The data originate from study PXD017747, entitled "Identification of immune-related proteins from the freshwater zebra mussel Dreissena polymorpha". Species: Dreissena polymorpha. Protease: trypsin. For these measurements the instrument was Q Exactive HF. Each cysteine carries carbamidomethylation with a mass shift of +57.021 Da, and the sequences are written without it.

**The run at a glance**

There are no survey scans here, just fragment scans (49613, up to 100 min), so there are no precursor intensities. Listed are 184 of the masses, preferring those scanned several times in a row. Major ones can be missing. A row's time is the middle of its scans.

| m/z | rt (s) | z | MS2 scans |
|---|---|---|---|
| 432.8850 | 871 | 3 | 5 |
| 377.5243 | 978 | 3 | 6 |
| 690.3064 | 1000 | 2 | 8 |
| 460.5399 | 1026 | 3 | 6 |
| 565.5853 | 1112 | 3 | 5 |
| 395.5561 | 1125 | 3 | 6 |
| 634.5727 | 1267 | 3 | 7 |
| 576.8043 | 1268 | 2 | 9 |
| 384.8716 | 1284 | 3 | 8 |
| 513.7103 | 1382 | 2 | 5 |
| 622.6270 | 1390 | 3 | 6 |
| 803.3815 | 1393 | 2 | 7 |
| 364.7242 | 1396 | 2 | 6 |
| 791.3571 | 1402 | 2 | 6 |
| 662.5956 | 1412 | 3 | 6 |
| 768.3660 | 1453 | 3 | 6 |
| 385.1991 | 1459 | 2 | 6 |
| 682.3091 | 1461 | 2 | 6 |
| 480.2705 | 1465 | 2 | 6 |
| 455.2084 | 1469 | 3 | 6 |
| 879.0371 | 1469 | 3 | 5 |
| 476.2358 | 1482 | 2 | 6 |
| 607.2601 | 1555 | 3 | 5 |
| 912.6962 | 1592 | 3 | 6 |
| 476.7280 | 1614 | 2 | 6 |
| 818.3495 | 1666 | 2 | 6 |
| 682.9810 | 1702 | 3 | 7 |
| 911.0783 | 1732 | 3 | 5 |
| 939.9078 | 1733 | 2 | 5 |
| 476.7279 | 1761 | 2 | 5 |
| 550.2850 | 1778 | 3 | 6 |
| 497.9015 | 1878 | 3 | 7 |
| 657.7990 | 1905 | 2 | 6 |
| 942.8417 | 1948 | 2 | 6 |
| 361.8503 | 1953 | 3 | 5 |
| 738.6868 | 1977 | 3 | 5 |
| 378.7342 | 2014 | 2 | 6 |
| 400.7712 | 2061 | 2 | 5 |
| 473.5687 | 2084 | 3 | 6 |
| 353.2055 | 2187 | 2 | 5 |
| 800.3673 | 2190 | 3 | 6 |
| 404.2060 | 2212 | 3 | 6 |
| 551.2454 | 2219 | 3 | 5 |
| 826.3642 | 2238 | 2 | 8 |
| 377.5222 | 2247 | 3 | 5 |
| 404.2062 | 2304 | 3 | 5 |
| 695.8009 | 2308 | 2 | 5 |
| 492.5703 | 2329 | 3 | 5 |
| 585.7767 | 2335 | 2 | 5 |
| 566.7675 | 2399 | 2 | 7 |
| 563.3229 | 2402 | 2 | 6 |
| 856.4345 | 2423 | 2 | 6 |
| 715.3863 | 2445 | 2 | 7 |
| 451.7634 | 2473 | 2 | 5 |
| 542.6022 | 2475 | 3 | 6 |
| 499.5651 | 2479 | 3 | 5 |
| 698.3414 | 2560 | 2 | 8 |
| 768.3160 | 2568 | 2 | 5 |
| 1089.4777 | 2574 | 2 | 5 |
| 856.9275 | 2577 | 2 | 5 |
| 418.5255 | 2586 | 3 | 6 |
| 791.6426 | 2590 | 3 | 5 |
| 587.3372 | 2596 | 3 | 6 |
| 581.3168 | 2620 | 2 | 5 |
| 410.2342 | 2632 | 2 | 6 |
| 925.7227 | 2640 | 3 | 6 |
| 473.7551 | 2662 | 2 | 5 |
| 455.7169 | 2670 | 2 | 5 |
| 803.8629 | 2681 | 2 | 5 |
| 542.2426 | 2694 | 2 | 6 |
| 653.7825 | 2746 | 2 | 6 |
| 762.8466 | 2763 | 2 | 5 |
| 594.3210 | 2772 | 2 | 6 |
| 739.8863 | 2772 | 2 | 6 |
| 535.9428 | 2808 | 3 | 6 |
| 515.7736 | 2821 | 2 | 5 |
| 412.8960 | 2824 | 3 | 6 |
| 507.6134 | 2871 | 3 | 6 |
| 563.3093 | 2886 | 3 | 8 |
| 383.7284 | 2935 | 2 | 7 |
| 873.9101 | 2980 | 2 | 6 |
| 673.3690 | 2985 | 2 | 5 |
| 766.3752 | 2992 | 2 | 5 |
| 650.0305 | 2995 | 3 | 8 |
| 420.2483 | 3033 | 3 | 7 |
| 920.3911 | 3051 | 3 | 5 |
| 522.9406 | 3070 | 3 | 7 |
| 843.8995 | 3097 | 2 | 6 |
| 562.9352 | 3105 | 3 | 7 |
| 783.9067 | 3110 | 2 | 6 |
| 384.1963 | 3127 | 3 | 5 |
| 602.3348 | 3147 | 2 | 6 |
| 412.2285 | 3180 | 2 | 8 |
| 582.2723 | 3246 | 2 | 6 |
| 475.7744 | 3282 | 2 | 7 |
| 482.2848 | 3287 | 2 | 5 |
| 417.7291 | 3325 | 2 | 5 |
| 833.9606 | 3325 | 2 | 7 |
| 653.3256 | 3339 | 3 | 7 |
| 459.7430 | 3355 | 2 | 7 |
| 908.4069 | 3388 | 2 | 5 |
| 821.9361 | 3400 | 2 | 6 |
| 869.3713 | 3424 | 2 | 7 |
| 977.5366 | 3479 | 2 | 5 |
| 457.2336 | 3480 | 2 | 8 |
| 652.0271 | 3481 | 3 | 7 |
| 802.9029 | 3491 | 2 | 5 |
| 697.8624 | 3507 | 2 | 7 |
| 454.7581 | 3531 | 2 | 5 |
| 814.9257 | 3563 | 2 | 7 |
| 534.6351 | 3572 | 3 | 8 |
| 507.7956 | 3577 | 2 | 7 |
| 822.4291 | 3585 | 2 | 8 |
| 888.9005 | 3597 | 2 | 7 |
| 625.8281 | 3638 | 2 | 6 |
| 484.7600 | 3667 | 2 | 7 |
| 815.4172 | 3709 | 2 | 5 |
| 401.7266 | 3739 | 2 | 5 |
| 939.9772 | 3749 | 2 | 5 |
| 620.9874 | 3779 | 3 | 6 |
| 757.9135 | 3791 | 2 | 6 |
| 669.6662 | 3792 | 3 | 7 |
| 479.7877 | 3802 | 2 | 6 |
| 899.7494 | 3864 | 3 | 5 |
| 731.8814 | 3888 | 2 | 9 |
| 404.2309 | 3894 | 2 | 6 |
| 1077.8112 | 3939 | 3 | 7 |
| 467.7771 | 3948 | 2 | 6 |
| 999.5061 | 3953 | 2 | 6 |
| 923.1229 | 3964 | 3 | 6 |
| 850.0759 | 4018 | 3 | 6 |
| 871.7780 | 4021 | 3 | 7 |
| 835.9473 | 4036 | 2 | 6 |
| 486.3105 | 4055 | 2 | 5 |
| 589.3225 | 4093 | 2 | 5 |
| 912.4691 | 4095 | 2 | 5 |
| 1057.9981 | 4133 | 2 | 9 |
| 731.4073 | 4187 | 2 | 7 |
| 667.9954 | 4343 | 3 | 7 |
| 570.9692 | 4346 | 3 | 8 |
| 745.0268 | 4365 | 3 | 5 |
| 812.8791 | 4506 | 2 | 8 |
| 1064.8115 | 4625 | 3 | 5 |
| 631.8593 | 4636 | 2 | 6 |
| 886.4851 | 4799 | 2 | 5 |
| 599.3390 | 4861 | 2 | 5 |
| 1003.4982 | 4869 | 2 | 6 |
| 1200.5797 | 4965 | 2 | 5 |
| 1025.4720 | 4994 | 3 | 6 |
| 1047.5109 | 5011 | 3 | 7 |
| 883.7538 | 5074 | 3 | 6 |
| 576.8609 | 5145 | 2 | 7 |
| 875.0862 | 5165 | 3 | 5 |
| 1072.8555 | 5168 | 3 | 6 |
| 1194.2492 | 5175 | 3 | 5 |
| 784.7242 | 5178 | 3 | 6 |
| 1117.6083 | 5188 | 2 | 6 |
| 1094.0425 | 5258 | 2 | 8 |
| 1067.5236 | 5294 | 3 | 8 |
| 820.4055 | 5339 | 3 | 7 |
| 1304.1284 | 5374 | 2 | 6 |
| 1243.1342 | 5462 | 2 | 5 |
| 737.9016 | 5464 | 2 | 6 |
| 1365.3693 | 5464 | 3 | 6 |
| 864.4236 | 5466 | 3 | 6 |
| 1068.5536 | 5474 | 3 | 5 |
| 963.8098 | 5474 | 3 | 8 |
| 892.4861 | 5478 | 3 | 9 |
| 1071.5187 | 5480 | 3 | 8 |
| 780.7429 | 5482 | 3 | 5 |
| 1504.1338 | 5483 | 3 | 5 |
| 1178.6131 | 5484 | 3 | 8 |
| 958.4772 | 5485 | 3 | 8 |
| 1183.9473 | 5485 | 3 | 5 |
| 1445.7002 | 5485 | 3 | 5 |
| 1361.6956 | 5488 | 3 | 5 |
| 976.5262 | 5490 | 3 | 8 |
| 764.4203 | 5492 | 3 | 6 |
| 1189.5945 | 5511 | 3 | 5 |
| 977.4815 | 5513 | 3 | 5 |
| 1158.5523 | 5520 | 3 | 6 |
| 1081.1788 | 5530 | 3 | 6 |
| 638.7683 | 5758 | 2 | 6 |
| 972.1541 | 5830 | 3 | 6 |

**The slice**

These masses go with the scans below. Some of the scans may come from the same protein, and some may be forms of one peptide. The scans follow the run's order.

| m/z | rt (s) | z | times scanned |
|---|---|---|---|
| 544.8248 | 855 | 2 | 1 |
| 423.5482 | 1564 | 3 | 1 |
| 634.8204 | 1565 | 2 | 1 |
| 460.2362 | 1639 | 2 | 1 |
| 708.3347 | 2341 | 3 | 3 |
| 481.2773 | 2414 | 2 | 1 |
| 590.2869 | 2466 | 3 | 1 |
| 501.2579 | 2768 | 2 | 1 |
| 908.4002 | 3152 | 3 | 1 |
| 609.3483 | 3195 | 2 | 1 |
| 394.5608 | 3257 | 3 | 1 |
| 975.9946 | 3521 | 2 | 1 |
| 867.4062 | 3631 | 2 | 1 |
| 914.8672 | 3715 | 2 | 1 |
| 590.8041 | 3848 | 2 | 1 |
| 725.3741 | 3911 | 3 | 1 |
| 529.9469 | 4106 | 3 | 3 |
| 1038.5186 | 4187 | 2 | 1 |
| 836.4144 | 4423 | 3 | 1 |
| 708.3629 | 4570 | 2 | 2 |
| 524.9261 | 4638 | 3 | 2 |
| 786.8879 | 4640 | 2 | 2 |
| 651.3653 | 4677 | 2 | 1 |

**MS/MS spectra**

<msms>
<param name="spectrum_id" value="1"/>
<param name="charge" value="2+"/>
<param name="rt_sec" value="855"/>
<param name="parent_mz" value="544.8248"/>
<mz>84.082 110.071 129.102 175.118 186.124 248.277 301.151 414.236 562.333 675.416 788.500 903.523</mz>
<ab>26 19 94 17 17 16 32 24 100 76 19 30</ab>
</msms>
Labelled peaks: y1 +R (175.12); y5 (562.33); y6 +I (675.42); y7 +L (788.50); y8 +D (903.52); b2 +GK (186.12); b3 +D (301.15); b4 +L (414.24); immonium K-NH3 (84.08)
Hits:
#1 GKDLIGTTKR - firm, 99%
Source protein: Adenylosuccinate synthetase (DPMN_101528, A0A9D4R8E1)

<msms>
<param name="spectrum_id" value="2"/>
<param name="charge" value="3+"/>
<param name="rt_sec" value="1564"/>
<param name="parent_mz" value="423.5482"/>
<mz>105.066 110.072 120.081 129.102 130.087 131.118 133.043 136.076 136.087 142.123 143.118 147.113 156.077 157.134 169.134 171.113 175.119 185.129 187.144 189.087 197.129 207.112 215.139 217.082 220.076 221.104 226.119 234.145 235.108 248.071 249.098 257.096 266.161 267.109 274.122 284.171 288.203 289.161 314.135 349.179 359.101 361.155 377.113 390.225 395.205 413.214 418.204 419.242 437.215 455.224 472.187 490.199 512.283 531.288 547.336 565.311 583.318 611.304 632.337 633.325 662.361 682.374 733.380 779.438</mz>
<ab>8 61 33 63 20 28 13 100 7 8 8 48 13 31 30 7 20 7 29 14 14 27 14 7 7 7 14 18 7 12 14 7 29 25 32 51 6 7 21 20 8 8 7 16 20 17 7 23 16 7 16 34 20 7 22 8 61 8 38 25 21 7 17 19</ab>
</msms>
Labelled peaks: y1 +K (147.11); y2 +H (284.17); y3 +E (413.21); y3++ (207.11); y4 +V (512.28); y5 +A (583.32); y7 +PV (779.44); y7++ (390.23); b2 +LC (274.12); b3 +S (361.16); b4 +E (490.20); y1-H2O (129.10); y1-NH3 (130.09); y2-H2O (266.16); y3-H2O (395.21); y5-H2O (565.31); b4-H2O (472.19); internal-SEP (314.14); internal-CSE-H2O (359.10); internal-CSE (377.11); internal-AVEH (437.22); immonium H (110.07); immonium C(cam) (133.04)
Hits:
#1 LCSEPVAVEHK - firm, 99%
Source protein: NADP-dependent oxidoreductase domain-containing protein (DPMN_014309, A0A9D4S3C2)

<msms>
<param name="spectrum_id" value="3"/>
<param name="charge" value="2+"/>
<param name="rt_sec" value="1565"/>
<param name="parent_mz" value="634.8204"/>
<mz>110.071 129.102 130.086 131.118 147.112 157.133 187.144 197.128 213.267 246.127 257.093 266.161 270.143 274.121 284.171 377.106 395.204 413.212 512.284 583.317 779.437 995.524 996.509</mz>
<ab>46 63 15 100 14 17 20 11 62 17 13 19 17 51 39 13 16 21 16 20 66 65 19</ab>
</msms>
Same neutral mass as scan 2, in a different charge state and at about the same time. Recurring here: scan 2's b2, y1, y2, y3, y4, y5 and y7.
Labelled peaks: y1 +K (147.11); y2 +H (284.17); y3 +E (413.21); y4 +V (512.28); y5 +A (583.32); y7 +PV (779.44); b2 +LC (274.12); y1-H2O (129.10); y1-NH3 (130.09); y2-H2O (266.16); y3-H2O (395.20); a2 (246.13); internal-PV (197.13); immonium H (110.07)
Hits:
#1 LCSEPVAVEHK - firm, 99%
Source protein: NADP-dependent oxidoreductase domain-containing protein (DPMN_014309, A0A9D4S3C2)

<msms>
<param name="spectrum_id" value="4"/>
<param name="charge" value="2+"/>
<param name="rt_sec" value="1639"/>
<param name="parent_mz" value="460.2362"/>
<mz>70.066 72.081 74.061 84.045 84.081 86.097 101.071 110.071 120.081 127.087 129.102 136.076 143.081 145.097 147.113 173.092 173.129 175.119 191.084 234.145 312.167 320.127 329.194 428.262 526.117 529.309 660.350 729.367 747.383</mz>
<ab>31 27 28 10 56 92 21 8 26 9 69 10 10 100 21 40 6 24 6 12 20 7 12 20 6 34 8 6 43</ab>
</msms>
Labelled peaks: y1 +R (175.12); y3 +GP (329.19); y4 +V (428.26); y5 +T (529.31); y6 +M (660.35); y7 +S (747.38); b2 +TA (173.09); y3-NH3 (312.17); y7-H2O (729.37); a1 (74.06); a2 (145.10); internal-SMT (320.13); immonium P (70.07); immonium V (72.08)
Hits:
#1 TASMTVGPR - firm, 99%
Source protein: Catalase (DPMN_042143, A0A9D4HWP6)

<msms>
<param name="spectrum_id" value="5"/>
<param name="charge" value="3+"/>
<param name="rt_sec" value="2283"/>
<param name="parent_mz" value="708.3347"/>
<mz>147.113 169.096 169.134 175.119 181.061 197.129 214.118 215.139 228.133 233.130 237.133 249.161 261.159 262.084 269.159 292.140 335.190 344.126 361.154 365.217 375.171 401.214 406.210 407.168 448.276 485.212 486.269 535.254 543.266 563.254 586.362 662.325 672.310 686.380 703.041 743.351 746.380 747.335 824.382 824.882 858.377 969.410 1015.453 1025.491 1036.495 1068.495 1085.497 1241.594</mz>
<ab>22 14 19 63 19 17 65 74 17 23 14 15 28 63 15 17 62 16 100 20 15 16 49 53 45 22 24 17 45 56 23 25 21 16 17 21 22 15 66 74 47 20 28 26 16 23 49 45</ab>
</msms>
Labelled peaks: no ion series assigned
Hits: no reliable match
Seems to contain ions of: VNM[Oxidation]IPGHDGVVQDAEHCVK/3 at m/z 707.67, with y1 (147.11); b2 (214.12); b3 (361.15); y3 (406.21); y5 (672.31); y6 (743.35); y7 (858.38); y9 (1085.50); y11 (1241.59)

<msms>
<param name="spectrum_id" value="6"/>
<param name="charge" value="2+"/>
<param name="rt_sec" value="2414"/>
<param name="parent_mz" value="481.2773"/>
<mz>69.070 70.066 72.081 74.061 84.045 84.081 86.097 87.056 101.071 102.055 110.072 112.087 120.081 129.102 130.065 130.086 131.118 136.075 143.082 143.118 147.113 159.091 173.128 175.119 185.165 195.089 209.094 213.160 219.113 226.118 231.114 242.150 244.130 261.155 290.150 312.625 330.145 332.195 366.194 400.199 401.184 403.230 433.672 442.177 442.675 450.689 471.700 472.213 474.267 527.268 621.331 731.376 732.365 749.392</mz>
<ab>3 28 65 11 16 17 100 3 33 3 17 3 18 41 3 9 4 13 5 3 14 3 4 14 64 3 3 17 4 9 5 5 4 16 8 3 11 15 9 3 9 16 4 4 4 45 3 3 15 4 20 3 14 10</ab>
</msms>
Labelled peaks: y1 +K (147.11); y2 +N (261.16); y3 +A (332.20); y4 +A (403.23); y5 +A (474.27); y6 +F (621.33); y7 +Q (749.39); b2 +VL (213.16); y1-H2O (129.10); y1-NH3 (130.09); y2-NH3 (244.13); y7-NH3 (732.37); a2 (185.17); internal-AA (143.08); internal-FA (219.11); internal-LQ (242.15); internal-FAA (290.15); immonium V (72.08); immonium Q-NH3 (84.05); immonium K-NH3 (84.08); immonium L/I (86.10); immonium N (87.06); immonium Q (101.07); immonium F (120.08)
Hits:
#1 VLQFAAANK - firm, 99%
Source protein: Ras GTPase-activating-like protein IQGAP1 (DPMN_106592, A0A9D4K591)

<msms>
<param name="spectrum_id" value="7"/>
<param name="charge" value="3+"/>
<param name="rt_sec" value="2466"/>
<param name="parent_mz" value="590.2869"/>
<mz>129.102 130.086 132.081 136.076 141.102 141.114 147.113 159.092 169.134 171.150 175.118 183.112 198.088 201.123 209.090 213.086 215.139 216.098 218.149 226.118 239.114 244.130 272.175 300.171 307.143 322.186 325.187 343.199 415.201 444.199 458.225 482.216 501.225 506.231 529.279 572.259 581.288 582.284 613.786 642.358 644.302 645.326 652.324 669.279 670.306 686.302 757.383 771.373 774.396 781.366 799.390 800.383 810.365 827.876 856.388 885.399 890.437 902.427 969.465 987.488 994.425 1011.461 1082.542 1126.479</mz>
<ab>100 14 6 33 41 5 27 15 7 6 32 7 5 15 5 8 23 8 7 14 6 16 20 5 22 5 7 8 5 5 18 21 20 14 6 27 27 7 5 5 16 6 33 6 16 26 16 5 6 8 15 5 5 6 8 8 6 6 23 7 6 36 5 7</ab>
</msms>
Labelled peaks: y1 +K (147.11); y2 +C (307.14); y3 +H (444.20); y4 +G (501.23); y5 +A (572.26); y6 +N (686.30); y7 +L (799.39); y9 +PD (1011.46); y9++ (506.23); y10 +D (1126.48); y14++ (827.88); b2 +IW (300.17); b3 +D (415.20); b5 +KV (642.36); b6 +D (757.38); b8 +PD (969.47); b9 +L (1082.54); y1-H2O (129.10); y1-NH3 (130.09); y6-NH3 (669.28); y9-NH3 (994.43); a2 (272.18); internal-DKV (343.20); internal-DKVD (458.23); internal-WDKV (529.28); immonium W (159.09)
Hits:
#1 IWDKVDPDLNAGHCK with an M+1 precursor - firm, 99%
Source protein: Sushi domain-containing protein (DPMN_031693, A0A9D4RI95)

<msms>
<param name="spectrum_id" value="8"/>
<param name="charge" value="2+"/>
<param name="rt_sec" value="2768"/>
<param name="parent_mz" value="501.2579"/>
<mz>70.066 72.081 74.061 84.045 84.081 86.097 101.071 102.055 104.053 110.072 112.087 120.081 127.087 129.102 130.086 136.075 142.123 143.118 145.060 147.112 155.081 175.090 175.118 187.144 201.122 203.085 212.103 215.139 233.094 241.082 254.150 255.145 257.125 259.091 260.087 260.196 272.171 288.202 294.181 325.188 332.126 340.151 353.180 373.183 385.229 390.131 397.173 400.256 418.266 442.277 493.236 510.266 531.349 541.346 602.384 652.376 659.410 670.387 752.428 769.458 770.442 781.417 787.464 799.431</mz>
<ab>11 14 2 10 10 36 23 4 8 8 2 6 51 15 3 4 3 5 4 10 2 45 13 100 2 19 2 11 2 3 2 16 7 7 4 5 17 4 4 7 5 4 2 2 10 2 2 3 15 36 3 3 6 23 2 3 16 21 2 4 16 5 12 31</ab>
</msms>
Labelled peaks: y1 +R (175.12); y2 +P (272.17); y4 +GL (442.28); y5 +V (541.35); y6 +E (670.39); y7 +E (799.43); b2 +AM (203.09); b3 +E (332.13); y2-NH3 (255.15); y6-H2O (652.38); y7-H2O (781.42); a2 (175.09); internal-EE-H2O (241.08); internal-EE (259.09); internal-MEE (390.13); immonium P (70.07); immonium V (72.08); immonium E-H2O (84.05); immonium L/I (86.10); immonium E (102.06); immonium M (104.05); immonium R-NH3 (112.09)
Hits:
#1 AMEEVGLPR - firm, 99%
Source protein: Ras GTPase-activating-like protein IQGAP1 (DPMN_106592, A0A9D4K591)
Likely also present: TIQGAIGTLK/2 at m/z 501.30, with y1 (147.11); b2 (215.14); y2 (260.20); y4 (418.27); y5 (531.35); y6 (602.38); y7 (659.41); y8 (787.46)

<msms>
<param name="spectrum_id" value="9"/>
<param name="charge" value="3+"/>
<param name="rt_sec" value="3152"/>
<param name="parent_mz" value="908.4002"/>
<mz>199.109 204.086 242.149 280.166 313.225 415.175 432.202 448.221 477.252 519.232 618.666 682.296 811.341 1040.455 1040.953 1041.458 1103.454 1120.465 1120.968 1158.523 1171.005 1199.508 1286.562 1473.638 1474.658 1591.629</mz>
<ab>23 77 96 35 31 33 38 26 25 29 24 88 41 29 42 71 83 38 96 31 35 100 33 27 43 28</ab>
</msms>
Labelled peaks: y3 +PCR (432.20); y4 +S (519.23); y5 +Y (682.30); y6 +E (811.34); y8 +YE (1103.45); y17++ (1040.46); y18++ +C (1120.47); y19++ +T (1171.01); y20++ +G (1199.51); y3-NH3 (415.18); a2 (199.11); y17++ 13C (1040.95); y17++ 13C2 (1041.46); y18++ 13C (1120.97)
Hits:
#1 EPVGTCYVARPSSTDYEEYSPCR - good, 90%
Source protein: Uncharacterized protein (DPMN_194590, A0A9D3Y6N1)

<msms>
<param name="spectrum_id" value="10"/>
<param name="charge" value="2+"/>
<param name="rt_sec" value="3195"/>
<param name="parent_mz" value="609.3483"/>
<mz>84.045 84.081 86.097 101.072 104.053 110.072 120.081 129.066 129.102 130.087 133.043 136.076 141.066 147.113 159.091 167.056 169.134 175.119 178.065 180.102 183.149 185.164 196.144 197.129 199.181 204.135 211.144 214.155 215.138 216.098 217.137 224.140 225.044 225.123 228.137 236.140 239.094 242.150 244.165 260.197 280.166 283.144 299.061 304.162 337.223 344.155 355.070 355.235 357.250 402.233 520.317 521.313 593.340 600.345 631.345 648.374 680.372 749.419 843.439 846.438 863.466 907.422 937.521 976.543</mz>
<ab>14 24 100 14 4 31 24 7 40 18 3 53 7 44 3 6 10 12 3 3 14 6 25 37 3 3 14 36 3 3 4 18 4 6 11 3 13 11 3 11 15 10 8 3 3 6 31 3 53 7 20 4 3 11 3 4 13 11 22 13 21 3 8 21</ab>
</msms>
Labelled peaks: y1 +K (147.11); y2 +I (260.20); y3 +P (357.25); y4 +Y (520.32); y5 +Q (648.37); y6 +T (749.42); y7 +N (863.47); y8 +L (976.54); b2 +QL (242.15); b3 +L (355.24); y1-H2O (129.10); y1-NH3 (130.09); y5-NH3 (631.35); y7-NH3 (846.44); b2-H2O (224.14); b2-NH3 (225.12); b3-H2O (337.22); b6-H2O (680.37); b7-H2O (843.44); a1 (101.07); a2 (214.16); precursor-H2O++ (600.35); internal-PI-CO (183.15); internal-PI (211.14); internal-NT (216.10); internal-LN (228.14); internal-NTQ (344.16); immonium Q-NH3 (84.05); immonium K-NH3 (84.08); immonium L/I (86.10); immonium Y (136.08)
Hits:
#1 QLLNTQYPIK - firm, 99%
Source protein: Uncharacterized protein (DPMN_031694, A0A9D4RJK0)

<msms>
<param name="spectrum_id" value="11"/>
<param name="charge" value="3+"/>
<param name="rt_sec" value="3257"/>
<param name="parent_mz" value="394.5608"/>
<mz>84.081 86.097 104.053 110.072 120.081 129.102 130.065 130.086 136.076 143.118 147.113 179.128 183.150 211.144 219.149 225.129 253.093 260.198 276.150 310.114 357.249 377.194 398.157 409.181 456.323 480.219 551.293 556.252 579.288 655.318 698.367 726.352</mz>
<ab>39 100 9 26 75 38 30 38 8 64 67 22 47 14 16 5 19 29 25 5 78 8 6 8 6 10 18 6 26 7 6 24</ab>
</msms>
Labelled peaks: y1 +K (147.11); y2 +L (260.20); y3 +P (357.25); y3++ (179.13); y4 +V (456.32); b5 (480.22); b6 +V (579.29); b7 +F (726.35); y1-H2O (129.10); y1-NH3 (130.09); a2 (143.12); a6 (551.29); internal-PL-CO (183.15); internal-PL (211.14); internal-DH (253.09); internal-DHG (310.11); internal-DHGV (409.18); immonium K-NH3 (84.08); immonium L/I (86.10); immonium H (110.07); immonium F (120.08)
Hits:
#1 GLDHGVFVPLK - firm, 99%
Source protein: Extradiol ring-cleavage dioxygenase class III enzyme subunit B domain-containing protein (DPMN_004515, A0A9D4MQG6)

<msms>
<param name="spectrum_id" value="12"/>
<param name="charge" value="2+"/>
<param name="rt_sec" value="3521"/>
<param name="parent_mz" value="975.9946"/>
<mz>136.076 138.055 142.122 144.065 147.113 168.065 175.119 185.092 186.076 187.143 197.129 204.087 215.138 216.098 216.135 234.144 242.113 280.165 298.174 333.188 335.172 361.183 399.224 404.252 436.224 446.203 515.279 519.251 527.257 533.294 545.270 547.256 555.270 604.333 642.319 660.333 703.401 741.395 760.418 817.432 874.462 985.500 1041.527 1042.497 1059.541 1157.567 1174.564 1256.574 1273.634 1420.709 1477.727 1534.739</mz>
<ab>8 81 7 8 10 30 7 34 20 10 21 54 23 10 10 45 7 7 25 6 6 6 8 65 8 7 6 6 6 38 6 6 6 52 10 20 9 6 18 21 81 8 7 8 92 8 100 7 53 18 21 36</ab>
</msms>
Labelled peaks: y1 +K (147.11); y2 +S (234.14); y4 +GL (404.25); y5 +E (533.29); y6 +A (604.33); y7 +V (703.40); y8 +G (760.42); y9 +G (817.43); y10 +G (874.46); y12 +GQ (1059.54); y13 +D (1174.56); y14 +V (1273.63); y15 +F (1420.71); y16 +G (1477.73); y17 +G (1534.74); b2 +LT (215.14); y2-H2O (216.14); y5-H2O (515.28); y11-NH3 (985.50); y12-H2O (1041.53); y12-NH3 (1042.50); b2-H2O (197.13); b3-H2O (298.17); b4-H2O (399.22); b7-H2O (660.33); a2 (187.14); internal-TGG (216.10)
Hits:
#1 LTTTGGFVDGQGGGVAEGLSK - firm, 99%
Source protein: Cellulase (DPMN_122766, A0A9D4GP50)

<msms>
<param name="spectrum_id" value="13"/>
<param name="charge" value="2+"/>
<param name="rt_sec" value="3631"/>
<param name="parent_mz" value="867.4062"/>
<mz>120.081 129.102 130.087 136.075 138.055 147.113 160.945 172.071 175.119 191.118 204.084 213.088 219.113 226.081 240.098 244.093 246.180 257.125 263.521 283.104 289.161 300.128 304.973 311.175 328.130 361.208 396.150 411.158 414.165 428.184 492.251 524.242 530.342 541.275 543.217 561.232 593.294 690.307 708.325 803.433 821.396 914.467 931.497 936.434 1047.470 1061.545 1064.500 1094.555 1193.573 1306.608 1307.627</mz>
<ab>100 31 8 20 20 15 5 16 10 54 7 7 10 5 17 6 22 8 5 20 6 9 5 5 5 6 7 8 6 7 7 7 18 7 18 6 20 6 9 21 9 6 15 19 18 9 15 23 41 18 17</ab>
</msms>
Labelled peaks: y1 +K (147.11); y2 +V (246.18); y3 +D (361.21); y4 +M (492.25); y5 +T (593.29); y6 +D (708.33); y7 +L (821.40); y8 +D (936.43); y9 +Q (1064.50); y11 +LE (1306.61); b2 +GN (172.07); b3 +Q (300.13); b4 +Q (428.18); b5 +L (541.28); y1-H2O (129.10); y1-NH3 (130.09); y6-H2O (690.31); y9-NH3 (1047.47); b3-NH3 (283.10); b4-NH3 (411.16); b5-NH3 (524.24)
Hits:
#1 GNQQLEQDLDTMDVK - firm, 99%
Source protein: Ras GTPase-activating-like protein IQGAP1 (DPMN_106592, A0A9D4K591)

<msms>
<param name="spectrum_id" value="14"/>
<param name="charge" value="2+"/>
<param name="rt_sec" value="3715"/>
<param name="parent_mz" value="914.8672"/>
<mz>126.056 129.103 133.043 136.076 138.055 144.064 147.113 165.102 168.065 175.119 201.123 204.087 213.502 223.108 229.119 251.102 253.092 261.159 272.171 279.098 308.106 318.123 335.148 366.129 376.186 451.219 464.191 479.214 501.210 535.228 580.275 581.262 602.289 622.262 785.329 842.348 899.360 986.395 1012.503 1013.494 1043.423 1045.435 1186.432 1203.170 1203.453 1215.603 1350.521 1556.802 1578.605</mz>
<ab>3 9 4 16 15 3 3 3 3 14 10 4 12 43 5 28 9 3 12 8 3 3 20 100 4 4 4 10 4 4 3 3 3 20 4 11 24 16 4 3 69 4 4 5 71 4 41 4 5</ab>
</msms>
Labelled peaks: y1 +R (175.12); y2 +C (335.15); y3 +E (464.19); y4 +A (535.23); y5 +S (622.26); y6 +Y (785.33); y7 +G (842.35); y8 +G (899.36); y9 +S (986.40); y10 +G (1043.42); y11 +C (1203.45); y12 +F (1350.52); b2 +SY (251.10); b3 +D (366.13); b4 +L (479.21); y2-NH3 (318.12); y11-NH3 (1186.43); a2 (223.11); a4 (451.22); internal-DL-CO (201.12); internal-DL (229.12); internal-LF (261.16); internal-YD (279.10); internal-FC (308.11); internal-DLF (376.19); immonium C(cam) (133.04); immonium Y (136.08)
Hits:
#1 SYDLFCGSGGYSAECR - firm, 99%
Source protein: Sushi domain-containing protein (DPMN_031693, A0A9D4RI95)

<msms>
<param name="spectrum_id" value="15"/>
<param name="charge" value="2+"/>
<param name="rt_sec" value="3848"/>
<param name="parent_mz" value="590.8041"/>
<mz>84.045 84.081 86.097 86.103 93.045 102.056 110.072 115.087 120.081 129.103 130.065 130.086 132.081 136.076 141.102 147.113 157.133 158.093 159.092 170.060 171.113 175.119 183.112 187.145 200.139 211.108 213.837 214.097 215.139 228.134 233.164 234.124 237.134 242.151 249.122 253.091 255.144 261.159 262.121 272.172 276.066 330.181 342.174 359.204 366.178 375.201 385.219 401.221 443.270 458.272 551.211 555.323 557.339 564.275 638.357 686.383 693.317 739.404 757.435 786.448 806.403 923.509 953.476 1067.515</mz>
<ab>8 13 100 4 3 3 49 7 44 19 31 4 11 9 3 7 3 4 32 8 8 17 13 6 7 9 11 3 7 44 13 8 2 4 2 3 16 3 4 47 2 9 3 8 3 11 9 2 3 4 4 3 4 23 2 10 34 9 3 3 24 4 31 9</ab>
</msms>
Labelled peaks: y1 +R (175.12); y2 +P (272.17); y4 +YE (564.28); y5 +E (693.32); y6 +I (806.40); y7 +F (953.48); y8 +N (1067.52); b2 +IN (228.13); b3 +F (375.20); y1-NH3 (158.09); y2-NH3 (255.14); b2-NH3 (211.11); a2 (200.14); internal-FI-CO (233.16); internal-NF-CO (234.12); internal-FI (261.16); internal-NF (262.12); immonium E-H2O (84.05); immonium L/I (86.10); immonium E (102.06); immonium F (120.08); immonium Y (136.08)
Hits:
#1 INFIEYEPR - firm, 99%
Source protein: Uncharacterized protein (DPMN_031694, A0A9D4RJK0)

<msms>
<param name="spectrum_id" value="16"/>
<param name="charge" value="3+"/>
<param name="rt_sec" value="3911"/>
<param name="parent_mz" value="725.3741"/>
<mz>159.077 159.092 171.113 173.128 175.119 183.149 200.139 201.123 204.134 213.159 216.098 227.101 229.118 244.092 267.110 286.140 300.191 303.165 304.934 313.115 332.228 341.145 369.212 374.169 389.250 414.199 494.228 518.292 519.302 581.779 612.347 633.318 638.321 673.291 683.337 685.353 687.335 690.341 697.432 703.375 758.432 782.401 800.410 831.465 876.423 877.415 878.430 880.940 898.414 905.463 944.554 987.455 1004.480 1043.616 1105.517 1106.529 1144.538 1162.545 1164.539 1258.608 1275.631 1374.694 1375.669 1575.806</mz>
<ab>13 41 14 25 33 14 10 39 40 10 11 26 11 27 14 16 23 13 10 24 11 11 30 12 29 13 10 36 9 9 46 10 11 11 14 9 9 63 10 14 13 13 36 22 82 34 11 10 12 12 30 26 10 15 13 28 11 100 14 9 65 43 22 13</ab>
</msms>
Labelled peaks: y2 +GK (204.13); y3 +K (332.23); y4 +G (389.25); y5 +E (518.29); y6 +D (633.32); y7 +G (690.34); y8 +W (876.42); y9 +Q (1004.48); y10 +T (1105.52); y11 +G (1162.55); y11++ (581.78); y12 +L (1275.63); y12++ (638.32); y13 +V (1374.69); b2 +IG (171.11); b3 +D (286.14); b4 +Q (414.20); b8 (800.41); y9-NH3 (987.46); y9-NH3++ (494.23); y11-H2O (1144.54); y12-NH3 (1258.61); b7-H2O (683.34); b8-H2O (782.40); internal-GT (159.08); internal-VT-CO (173.13); internal-VT (201.12); internal-VL (213.16); internal-QS (216.10); internal-DQ (244.09); internal-VTV (300.19); immonium W (159.09)
Hits:
#1 IGDQSVTVVLGTQWGDEGKGK - firm, 99%
Source protein: Adenylosuccinate synthetase (DPMN_101528, A0A9D4R8E1)

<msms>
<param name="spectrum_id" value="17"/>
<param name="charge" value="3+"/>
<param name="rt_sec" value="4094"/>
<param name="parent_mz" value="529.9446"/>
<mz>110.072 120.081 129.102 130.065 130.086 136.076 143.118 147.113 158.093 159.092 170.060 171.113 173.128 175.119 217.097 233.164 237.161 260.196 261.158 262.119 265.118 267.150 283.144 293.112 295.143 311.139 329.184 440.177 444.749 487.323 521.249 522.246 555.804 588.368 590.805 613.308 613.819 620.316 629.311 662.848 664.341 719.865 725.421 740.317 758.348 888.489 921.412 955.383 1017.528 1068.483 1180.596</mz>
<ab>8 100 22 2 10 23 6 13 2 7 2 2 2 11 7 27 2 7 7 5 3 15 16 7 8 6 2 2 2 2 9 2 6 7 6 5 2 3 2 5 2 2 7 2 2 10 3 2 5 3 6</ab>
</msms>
Labelled peaks: y1 +K (147.11); y2 +L (260.20); y4 +NI (487.32); y5 +T (588.37); y6 +H (725.42); y7 +Y (888.49); y7++ (444.75); y8 +E (1017.53); y9 +Y (1180.60); y9++ (590.81); y10++ +F (664.34); b2 +IF (261.16); y1-H2O (129.10); y1-NH3 (130.09); a2 (233.16); internal-YE-CO (265.12); internal-FF-CO (267.15); internal-FY-CO (283.14); internal-YE (293.11); internal-FF (295.14); internal-FY (311.14); internal-FYE (440.18); immonium H (110.07); immonium F (120.08); immonium Y (136.08)
Hits:
#1 IFFYEYHTNILK - firm, 99%
Source protein: Uncharacterized protein (DPMN_031694, A0A9D4RJK0)

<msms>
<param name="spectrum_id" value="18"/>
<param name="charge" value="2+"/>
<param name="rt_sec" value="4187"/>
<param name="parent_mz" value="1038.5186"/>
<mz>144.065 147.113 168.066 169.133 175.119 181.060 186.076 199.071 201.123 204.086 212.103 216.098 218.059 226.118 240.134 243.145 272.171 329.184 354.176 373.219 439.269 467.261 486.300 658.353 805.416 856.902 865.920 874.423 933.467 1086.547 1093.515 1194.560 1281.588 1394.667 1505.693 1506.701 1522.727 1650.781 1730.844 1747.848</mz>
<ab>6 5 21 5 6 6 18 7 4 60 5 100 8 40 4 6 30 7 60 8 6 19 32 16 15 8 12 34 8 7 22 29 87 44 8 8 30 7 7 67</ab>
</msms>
Labelled peaks: y1 +R (175.12); y2 +P (272.17); y3 +T (373.22); y4 +L (486.30); y6 +GD (658.35); y7 +F (805.42); y8 +Q (933.47); y9 +C (1093.52); y10 +T (1194.56); y11 +S (1281.59); y12 +L (1394.67); y13 +Q (1522.73); y14 +Q (1650.78); y15 +P (1747.85); y15++ (874.42); b2 +SQ (216.10); b3 +I (329.18); y13-NH3 (1505.69); y15-NH3 (1730.84); y15-NH3++ (865.92); b2-NH3 (199.07); internal-LS (201.12); internal-PQ (226.12); internal-PQQ (354.18); internal-QIPQ (467.26); y13-NH3 13C (1506.70)
Hits:
#1 SQIPQQLSTCQFGDLTPR - good, 90%
Source protein: Uncharacterized protein (DPMN_001314, A0A9D4MH27)

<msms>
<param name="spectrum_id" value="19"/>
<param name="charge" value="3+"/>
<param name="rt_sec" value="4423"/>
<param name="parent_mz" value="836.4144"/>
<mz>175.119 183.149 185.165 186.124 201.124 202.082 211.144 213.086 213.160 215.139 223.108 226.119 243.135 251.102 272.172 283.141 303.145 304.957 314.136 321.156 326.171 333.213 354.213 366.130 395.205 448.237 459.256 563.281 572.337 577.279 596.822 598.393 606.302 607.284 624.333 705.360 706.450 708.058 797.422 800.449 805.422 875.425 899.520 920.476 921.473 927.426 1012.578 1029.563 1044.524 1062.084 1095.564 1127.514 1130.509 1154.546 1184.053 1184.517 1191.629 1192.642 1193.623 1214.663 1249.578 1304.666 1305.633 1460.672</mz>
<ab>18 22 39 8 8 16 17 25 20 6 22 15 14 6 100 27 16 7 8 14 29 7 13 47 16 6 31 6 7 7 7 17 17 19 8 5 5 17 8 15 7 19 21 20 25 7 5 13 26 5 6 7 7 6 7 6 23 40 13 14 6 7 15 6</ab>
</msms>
Labelled peaks: y1 +R (175.12); y3 +GY (395.21); y5 +PN[Deamidated] (607.28); y7 +VV (805.42); b2 +IP (211.14); b3 +D (326.17); y2-NH3 (321.16); a2 (183.15)
Hits:
#1 IPDIVNGDVLDNSPDHVVPN[Deamidated]GYR with an M+1 precursor - fair, 70%
Source protein: Sushi domain-containing protein (DPMN_031693, A0A9D4RI95), if the peptide is right

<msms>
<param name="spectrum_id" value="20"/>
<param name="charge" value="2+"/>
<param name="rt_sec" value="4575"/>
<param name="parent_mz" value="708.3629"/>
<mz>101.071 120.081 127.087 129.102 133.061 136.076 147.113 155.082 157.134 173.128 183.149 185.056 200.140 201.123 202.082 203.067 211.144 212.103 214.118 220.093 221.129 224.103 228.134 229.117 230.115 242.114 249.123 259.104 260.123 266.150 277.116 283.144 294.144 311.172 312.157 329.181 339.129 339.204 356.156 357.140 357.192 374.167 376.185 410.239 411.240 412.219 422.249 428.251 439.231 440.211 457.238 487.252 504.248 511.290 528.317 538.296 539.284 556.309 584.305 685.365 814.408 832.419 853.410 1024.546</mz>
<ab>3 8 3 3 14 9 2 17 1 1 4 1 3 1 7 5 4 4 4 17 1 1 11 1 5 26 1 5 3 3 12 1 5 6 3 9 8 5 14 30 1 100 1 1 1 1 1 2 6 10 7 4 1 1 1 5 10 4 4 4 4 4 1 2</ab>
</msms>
Labelled peaks: y1 +N (133.06); y2 +S (220.09); y3 +G (277.12); y4 +P (374.17); y5 +L (487.25); y6 +P (584.31); b2 +QT (230.12); b3 +V (329.18); b4 +Q (457.24); b5 +V (556.31); b7 +FE (832.42); y2-H2O (202.08); y2-NH3 (203.07); y3-H2O (259.10); y4-H2O (356.16); y4-NH3 (357.14); b2-H2O (212.10); b3-H2O (311.17); b3-NH3 (312.16); b4-H2O (439.23); b4-NH3 (440.21); b5-H2O (538.30); b5-NH3 (539.28); b6-H2O (685.37); b7-H2O (814.41); b9-H2O (1024.55); a1 (101.07); a5 (528.32); internal-PG-CO (127.09); internal-PG (155.08); internal-TV-CO (173.13); internal-PL-CO (183.15); internal-VQ-CO (200.14); internal-TV (201.12); internal-PL (211.14); internal-PGS-H2O (224.10); internal-VQ (228.13); internal-PGS (242.11); internal-VFE (376.19); internal-TVQV (428.25); internal-QVFE (504.25); immonium F (120.08)
Hits:
#1 QTVQVFEPLPGSN - firm, 99%
Source protein: Cystatin (DPMN_056876, A0A9D4CTD3)

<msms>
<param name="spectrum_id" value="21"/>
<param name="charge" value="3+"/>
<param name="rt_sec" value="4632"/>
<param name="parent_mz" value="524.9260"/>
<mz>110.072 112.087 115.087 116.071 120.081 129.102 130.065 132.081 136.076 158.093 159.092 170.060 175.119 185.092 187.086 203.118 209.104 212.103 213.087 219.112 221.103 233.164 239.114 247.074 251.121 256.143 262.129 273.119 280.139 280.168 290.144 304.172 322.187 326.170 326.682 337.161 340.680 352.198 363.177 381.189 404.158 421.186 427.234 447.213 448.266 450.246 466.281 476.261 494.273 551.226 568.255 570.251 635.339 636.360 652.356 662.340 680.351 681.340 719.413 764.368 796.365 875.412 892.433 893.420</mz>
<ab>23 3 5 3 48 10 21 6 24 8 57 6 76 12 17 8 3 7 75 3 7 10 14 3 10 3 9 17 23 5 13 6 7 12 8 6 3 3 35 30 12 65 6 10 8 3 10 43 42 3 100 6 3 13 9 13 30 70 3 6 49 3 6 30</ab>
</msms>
Labelled peaks: y1 +R (175.12); y2 +D (290.14); y3 +M (421.19); y4 +F (568.26); y5 +L (681.34); y6 +D (796.37); y7 +P (893.42); y7++ (447.21); b3 +AAH (280.14); b4 +T (381.19); b5 +L (494.27); b6 +W (680.35); b6++ (340.68); b8 +PD (892.43); y1-NH3 (158.09); y2-NH3 (273.12); y3-NH3 (404.16); y4-NH3 (551.23); y7-H2O (875.41); b3-H2O (262.13); b4-H2O (363.18); b5-H2O (476.26); b6-H2O (662.34); a2 (115.09); a5 (466.28); a6 (652.36); internal-PD-CO (185.09); internal-AH (209.10); internal-PD (213.09); internal-HT-H2O (221.10); internal-HT (239.11); internal-MD (247.07); internal-PDL (326.17); internal-HTL (352.20); immonium H (110.07); immonium R-NH3 (112.09); immonium F (120.08); immonium W (159.09)
Hits:
#1 AAHTLWPDLFMDR - firm, 99%
Source protein: Cystatin (DPMN_056876, A0A9D4CTD3)

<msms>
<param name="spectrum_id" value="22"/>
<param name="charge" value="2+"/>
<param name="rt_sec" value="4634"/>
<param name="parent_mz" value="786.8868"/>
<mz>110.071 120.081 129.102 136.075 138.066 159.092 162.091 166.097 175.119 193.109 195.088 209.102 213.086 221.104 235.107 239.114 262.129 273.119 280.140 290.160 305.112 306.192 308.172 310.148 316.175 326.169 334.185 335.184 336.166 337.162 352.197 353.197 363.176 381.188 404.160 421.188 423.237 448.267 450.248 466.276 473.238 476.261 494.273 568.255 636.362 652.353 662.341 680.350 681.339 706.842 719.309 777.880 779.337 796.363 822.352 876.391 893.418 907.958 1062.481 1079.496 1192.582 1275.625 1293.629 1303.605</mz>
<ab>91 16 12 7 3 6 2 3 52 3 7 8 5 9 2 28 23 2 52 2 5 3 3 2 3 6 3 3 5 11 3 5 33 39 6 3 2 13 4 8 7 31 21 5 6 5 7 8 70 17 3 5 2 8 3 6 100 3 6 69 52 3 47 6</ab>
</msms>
Same neutral mass as scan 21, at another charge and at about the same time. The peaks in common include scan 21's b5, b6, y1, y3, y4, y5, y6 and y7.
Labelled peaks: y1 +R (175.12); y3 +MD (421.19); y4 +F (568.26); y5 +L (681.34); y6 +D (796.36); y7 +P (893.42); y8 +W (1079.50); y9 +L (1192.58); y10 +T (1293.63); b3 +AAH (280.14); b4 +T (381.19); b5 +L (494.27); b6 +W (680.35); y2-NH3 (273.12); y3-NH3 (404.16); y6-NH3 (779.34); y7-NH3 (876.39); y10-H2O (1275.63); y11-H2O++ (706.84); b3-H2O (262.13); b4-H2O (363.18); b5-H2O (476.26); b6-H2O (662.34); a5 (466.28); a6 (652.35); precursor-H2O++ (777.88); internal-AH (209.10); internal-PD (213.09); internal-HT-H2O (221.10); internal-HT (239.11); internal-PDL (326.17); internal-HTL-H2O (334.19); internal-HTL (352.20); internal-AHTL (423.24); internal-PDLF (473.24); internal-PDLFMD (719.31); immonium H (110.07); immonium F (120.08); immonium W (159.09)
Hits:
#1 AAHTLWPDLFMDR - firm, 99%
Source protein: Cystatin (DPMN_056876, A0A9D4CTD3)

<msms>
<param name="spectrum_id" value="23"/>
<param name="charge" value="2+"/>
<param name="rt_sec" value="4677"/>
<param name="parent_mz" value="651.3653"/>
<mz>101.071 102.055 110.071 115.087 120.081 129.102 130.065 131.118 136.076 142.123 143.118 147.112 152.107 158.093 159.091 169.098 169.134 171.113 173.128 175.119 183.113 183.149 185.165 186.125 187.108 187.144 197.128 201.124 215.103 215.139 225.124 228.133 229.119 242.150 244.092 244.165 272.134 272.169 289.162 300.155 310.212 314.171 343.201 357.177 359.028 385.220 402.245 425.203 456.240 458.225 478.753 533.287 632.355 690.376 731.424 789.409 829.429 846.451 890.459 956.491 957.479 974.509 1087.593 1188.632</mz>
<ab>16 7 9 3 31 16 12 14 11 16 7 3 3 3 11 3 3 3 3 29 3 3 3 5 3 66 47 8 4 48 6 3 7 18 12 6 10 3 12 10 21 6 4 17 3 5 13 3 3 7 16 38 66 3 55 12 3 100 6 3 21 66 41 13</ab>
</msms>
Labelled peaks: y1 +R (175.12); y2 +N (289.16); y3 +L (402.25); y4 +M (533.29); y5 +V (632.36); y6 +V (731.42); y7 +D (846.45); y8 +Q (974.51); y9 +L (1087.59); y10 +T (1188.63); b2 +IT (215.14); y1-NH3 (158.09); y2-NH3 (272.13); y3-NH3 (385.22); y7-NH3 (829.43); y8-H2O (956.49); y8-NH3 (957.48); y8-H2O++ (478.75); b2-H2O (197.13); b3-H2O (310.21); a2 (187.14); internal-DV-CO (187.11); internal-DV (215.10); internal-LN (228.13); internal-LQ (242.15); internal-QD (244.09); internal-DVV (314.17); internal-LQD (357.18); internal-TLQD (458.23); immonium Q (101.07)
Hits:
#1 ITLQDVVMLNR - firm, 99%
Source protein: Ras GTPase-activating-like protein IQGAP1 (DPMN_106592, A0A9D4K591)

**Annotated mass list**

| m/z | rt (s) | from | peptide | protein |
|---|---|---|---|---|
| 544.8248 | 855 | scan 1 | GKDLIGTTKR | Adenylosuccinate synthetase (A0A9D4R8E1) |
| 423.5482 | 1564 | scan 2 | LCSEPVAVEHK | NADP-dependent oxidoreductase domain-containing protein (A0A9D4S3C2) |
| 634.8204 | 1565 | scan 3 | LCSEPVAVEHK | NADP-dependent oxidoreductase domain-containing protein (A0A9D4S3C2) |
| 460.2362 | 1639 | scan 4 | TASMTVGPR | Catalase (A0A9D4HWP6) |
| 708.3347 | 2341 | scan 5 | unknown | - |
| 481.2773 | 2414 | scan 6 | VLQFAAANK | Ras GTPase-activating-like protein IQGAP1 (A0A9D4K591) |
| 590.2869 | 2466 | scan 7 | IWDKVDPDLNAGHCK with an M+1 precursor | Sushi domain-containing protein (A0A9D4RI95) |
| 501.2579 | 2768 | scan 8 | AMEEVGLPR | Ras GTPase-activating-like protein IQGAP1 (A0A9D4K591) |
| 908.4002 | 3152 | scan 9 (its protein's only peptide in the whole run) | EPVGTCYVARPSSTDYEEYSPCR | Uncharacterized protein (A0A9D3Y6N1) (rests on one peptide) |
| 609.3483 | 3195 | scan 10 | QLLNTQYPIK | Uncharacterized protein (A0A9D4RJK0) |
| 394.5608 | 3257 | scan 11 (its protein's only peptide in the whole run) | GLDHGVFVPLK | Extradiol ring-cleavage dioxygenase class III enzyme subunit B domain-containing protein (A0A9D4MQG6) (rests on one peptide) |
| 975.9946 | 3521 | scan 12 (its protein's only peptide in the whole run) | LTTTGGFVDGQGGGVAEGLSK | Cellulase (A0A9D4GP50) (rests on one peptide) |
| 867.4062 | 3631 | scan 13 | GNQQLEQDLDTMDVK | Ras GTPase-activating-like protein IQGAP1 (A0A9D4K591) |
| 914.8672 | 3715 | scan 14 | SYDLFCGSGGYSAECR | Sushi domain-containing protein (A0A9D4RI95) |
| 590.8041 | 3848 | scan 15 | INFIEYEPR | Uncharacterized protein (A0A9D4RJK0) |
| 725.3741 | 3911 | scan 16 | IGDQSVTVVLGTQWGDEGKGK | Adenylosuccinate synthetase (A0A9D4R8E1) |
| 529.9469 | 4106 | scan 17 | IFFYEYHTNILK | Uncharacterized protein (A0A9D4RJK0) |
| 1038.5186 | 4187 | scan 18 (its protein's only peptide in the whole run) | SQIPQQLSTCQFGDLTPR | Uncharacterized protein (A0A9D4MH27) (rests on one peptide) |
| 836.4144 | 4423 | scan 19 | IPDIVNGDVLDNSPDHVVPN[Deamidated]GYR with an M+1 precursor (uncertain) | Sushi domain-containing protein (A0A9D4RI95), if the peptide is right |
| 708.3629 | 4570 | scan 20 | QTVQVFEPLPGSN | Cystatin (A0A9D4CTD3) |
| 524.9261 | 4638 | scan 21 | AAHTLWPDLFMDR | Cystatin (A0A9D4CTD3) |
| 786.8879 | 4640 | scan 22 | AAHTLWPDLFMDR | Cystatin (A0A9D4CTD3) |
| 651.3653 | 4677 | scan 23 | ITLQDVVMLNR | Ras GTPase-activating-like protein IQGAP1 (A0A9D4K591) |

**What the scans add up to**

- Scans 1 and 16: 2 peptides of Adenylosuccinate synthetase (DPMN_101528, A0A9D4R8E1). These scans cover residues 54-74 and 182-191 of its 483 residues.
- Scans 6, 8, 13 and 23: 4 peptides of Ras GTPase-activating-like protein IQGAP1 (DPMN_106592, A0A9D4K591). These scans cover residues 240-248, 1024-1038, 1047-1057 and 1353-1361 of its 1609 residues.
- Scans 7 and 14: 2 peptides of Sushi domain-containing protein (DPMN_031693, A0A9D4RI95). These scans cover residues 152-166 and 342-357 of its 466 residues. Scan 19 may belong here too.
- Scans 10, 15 and 17: 3 peptides of Uncharacterized protein (DPMN_031694, A0A9D4RJK0). These scans cover residues 375-383, 393-402 and 413-424 of its 543 residues.
- Scans 20, 21 and 22: 2 peptides of Cystatin (DPMN_056876, A0A9D4CTD3). These scans cover residues 5-17 and 49-61 of its 61 residues.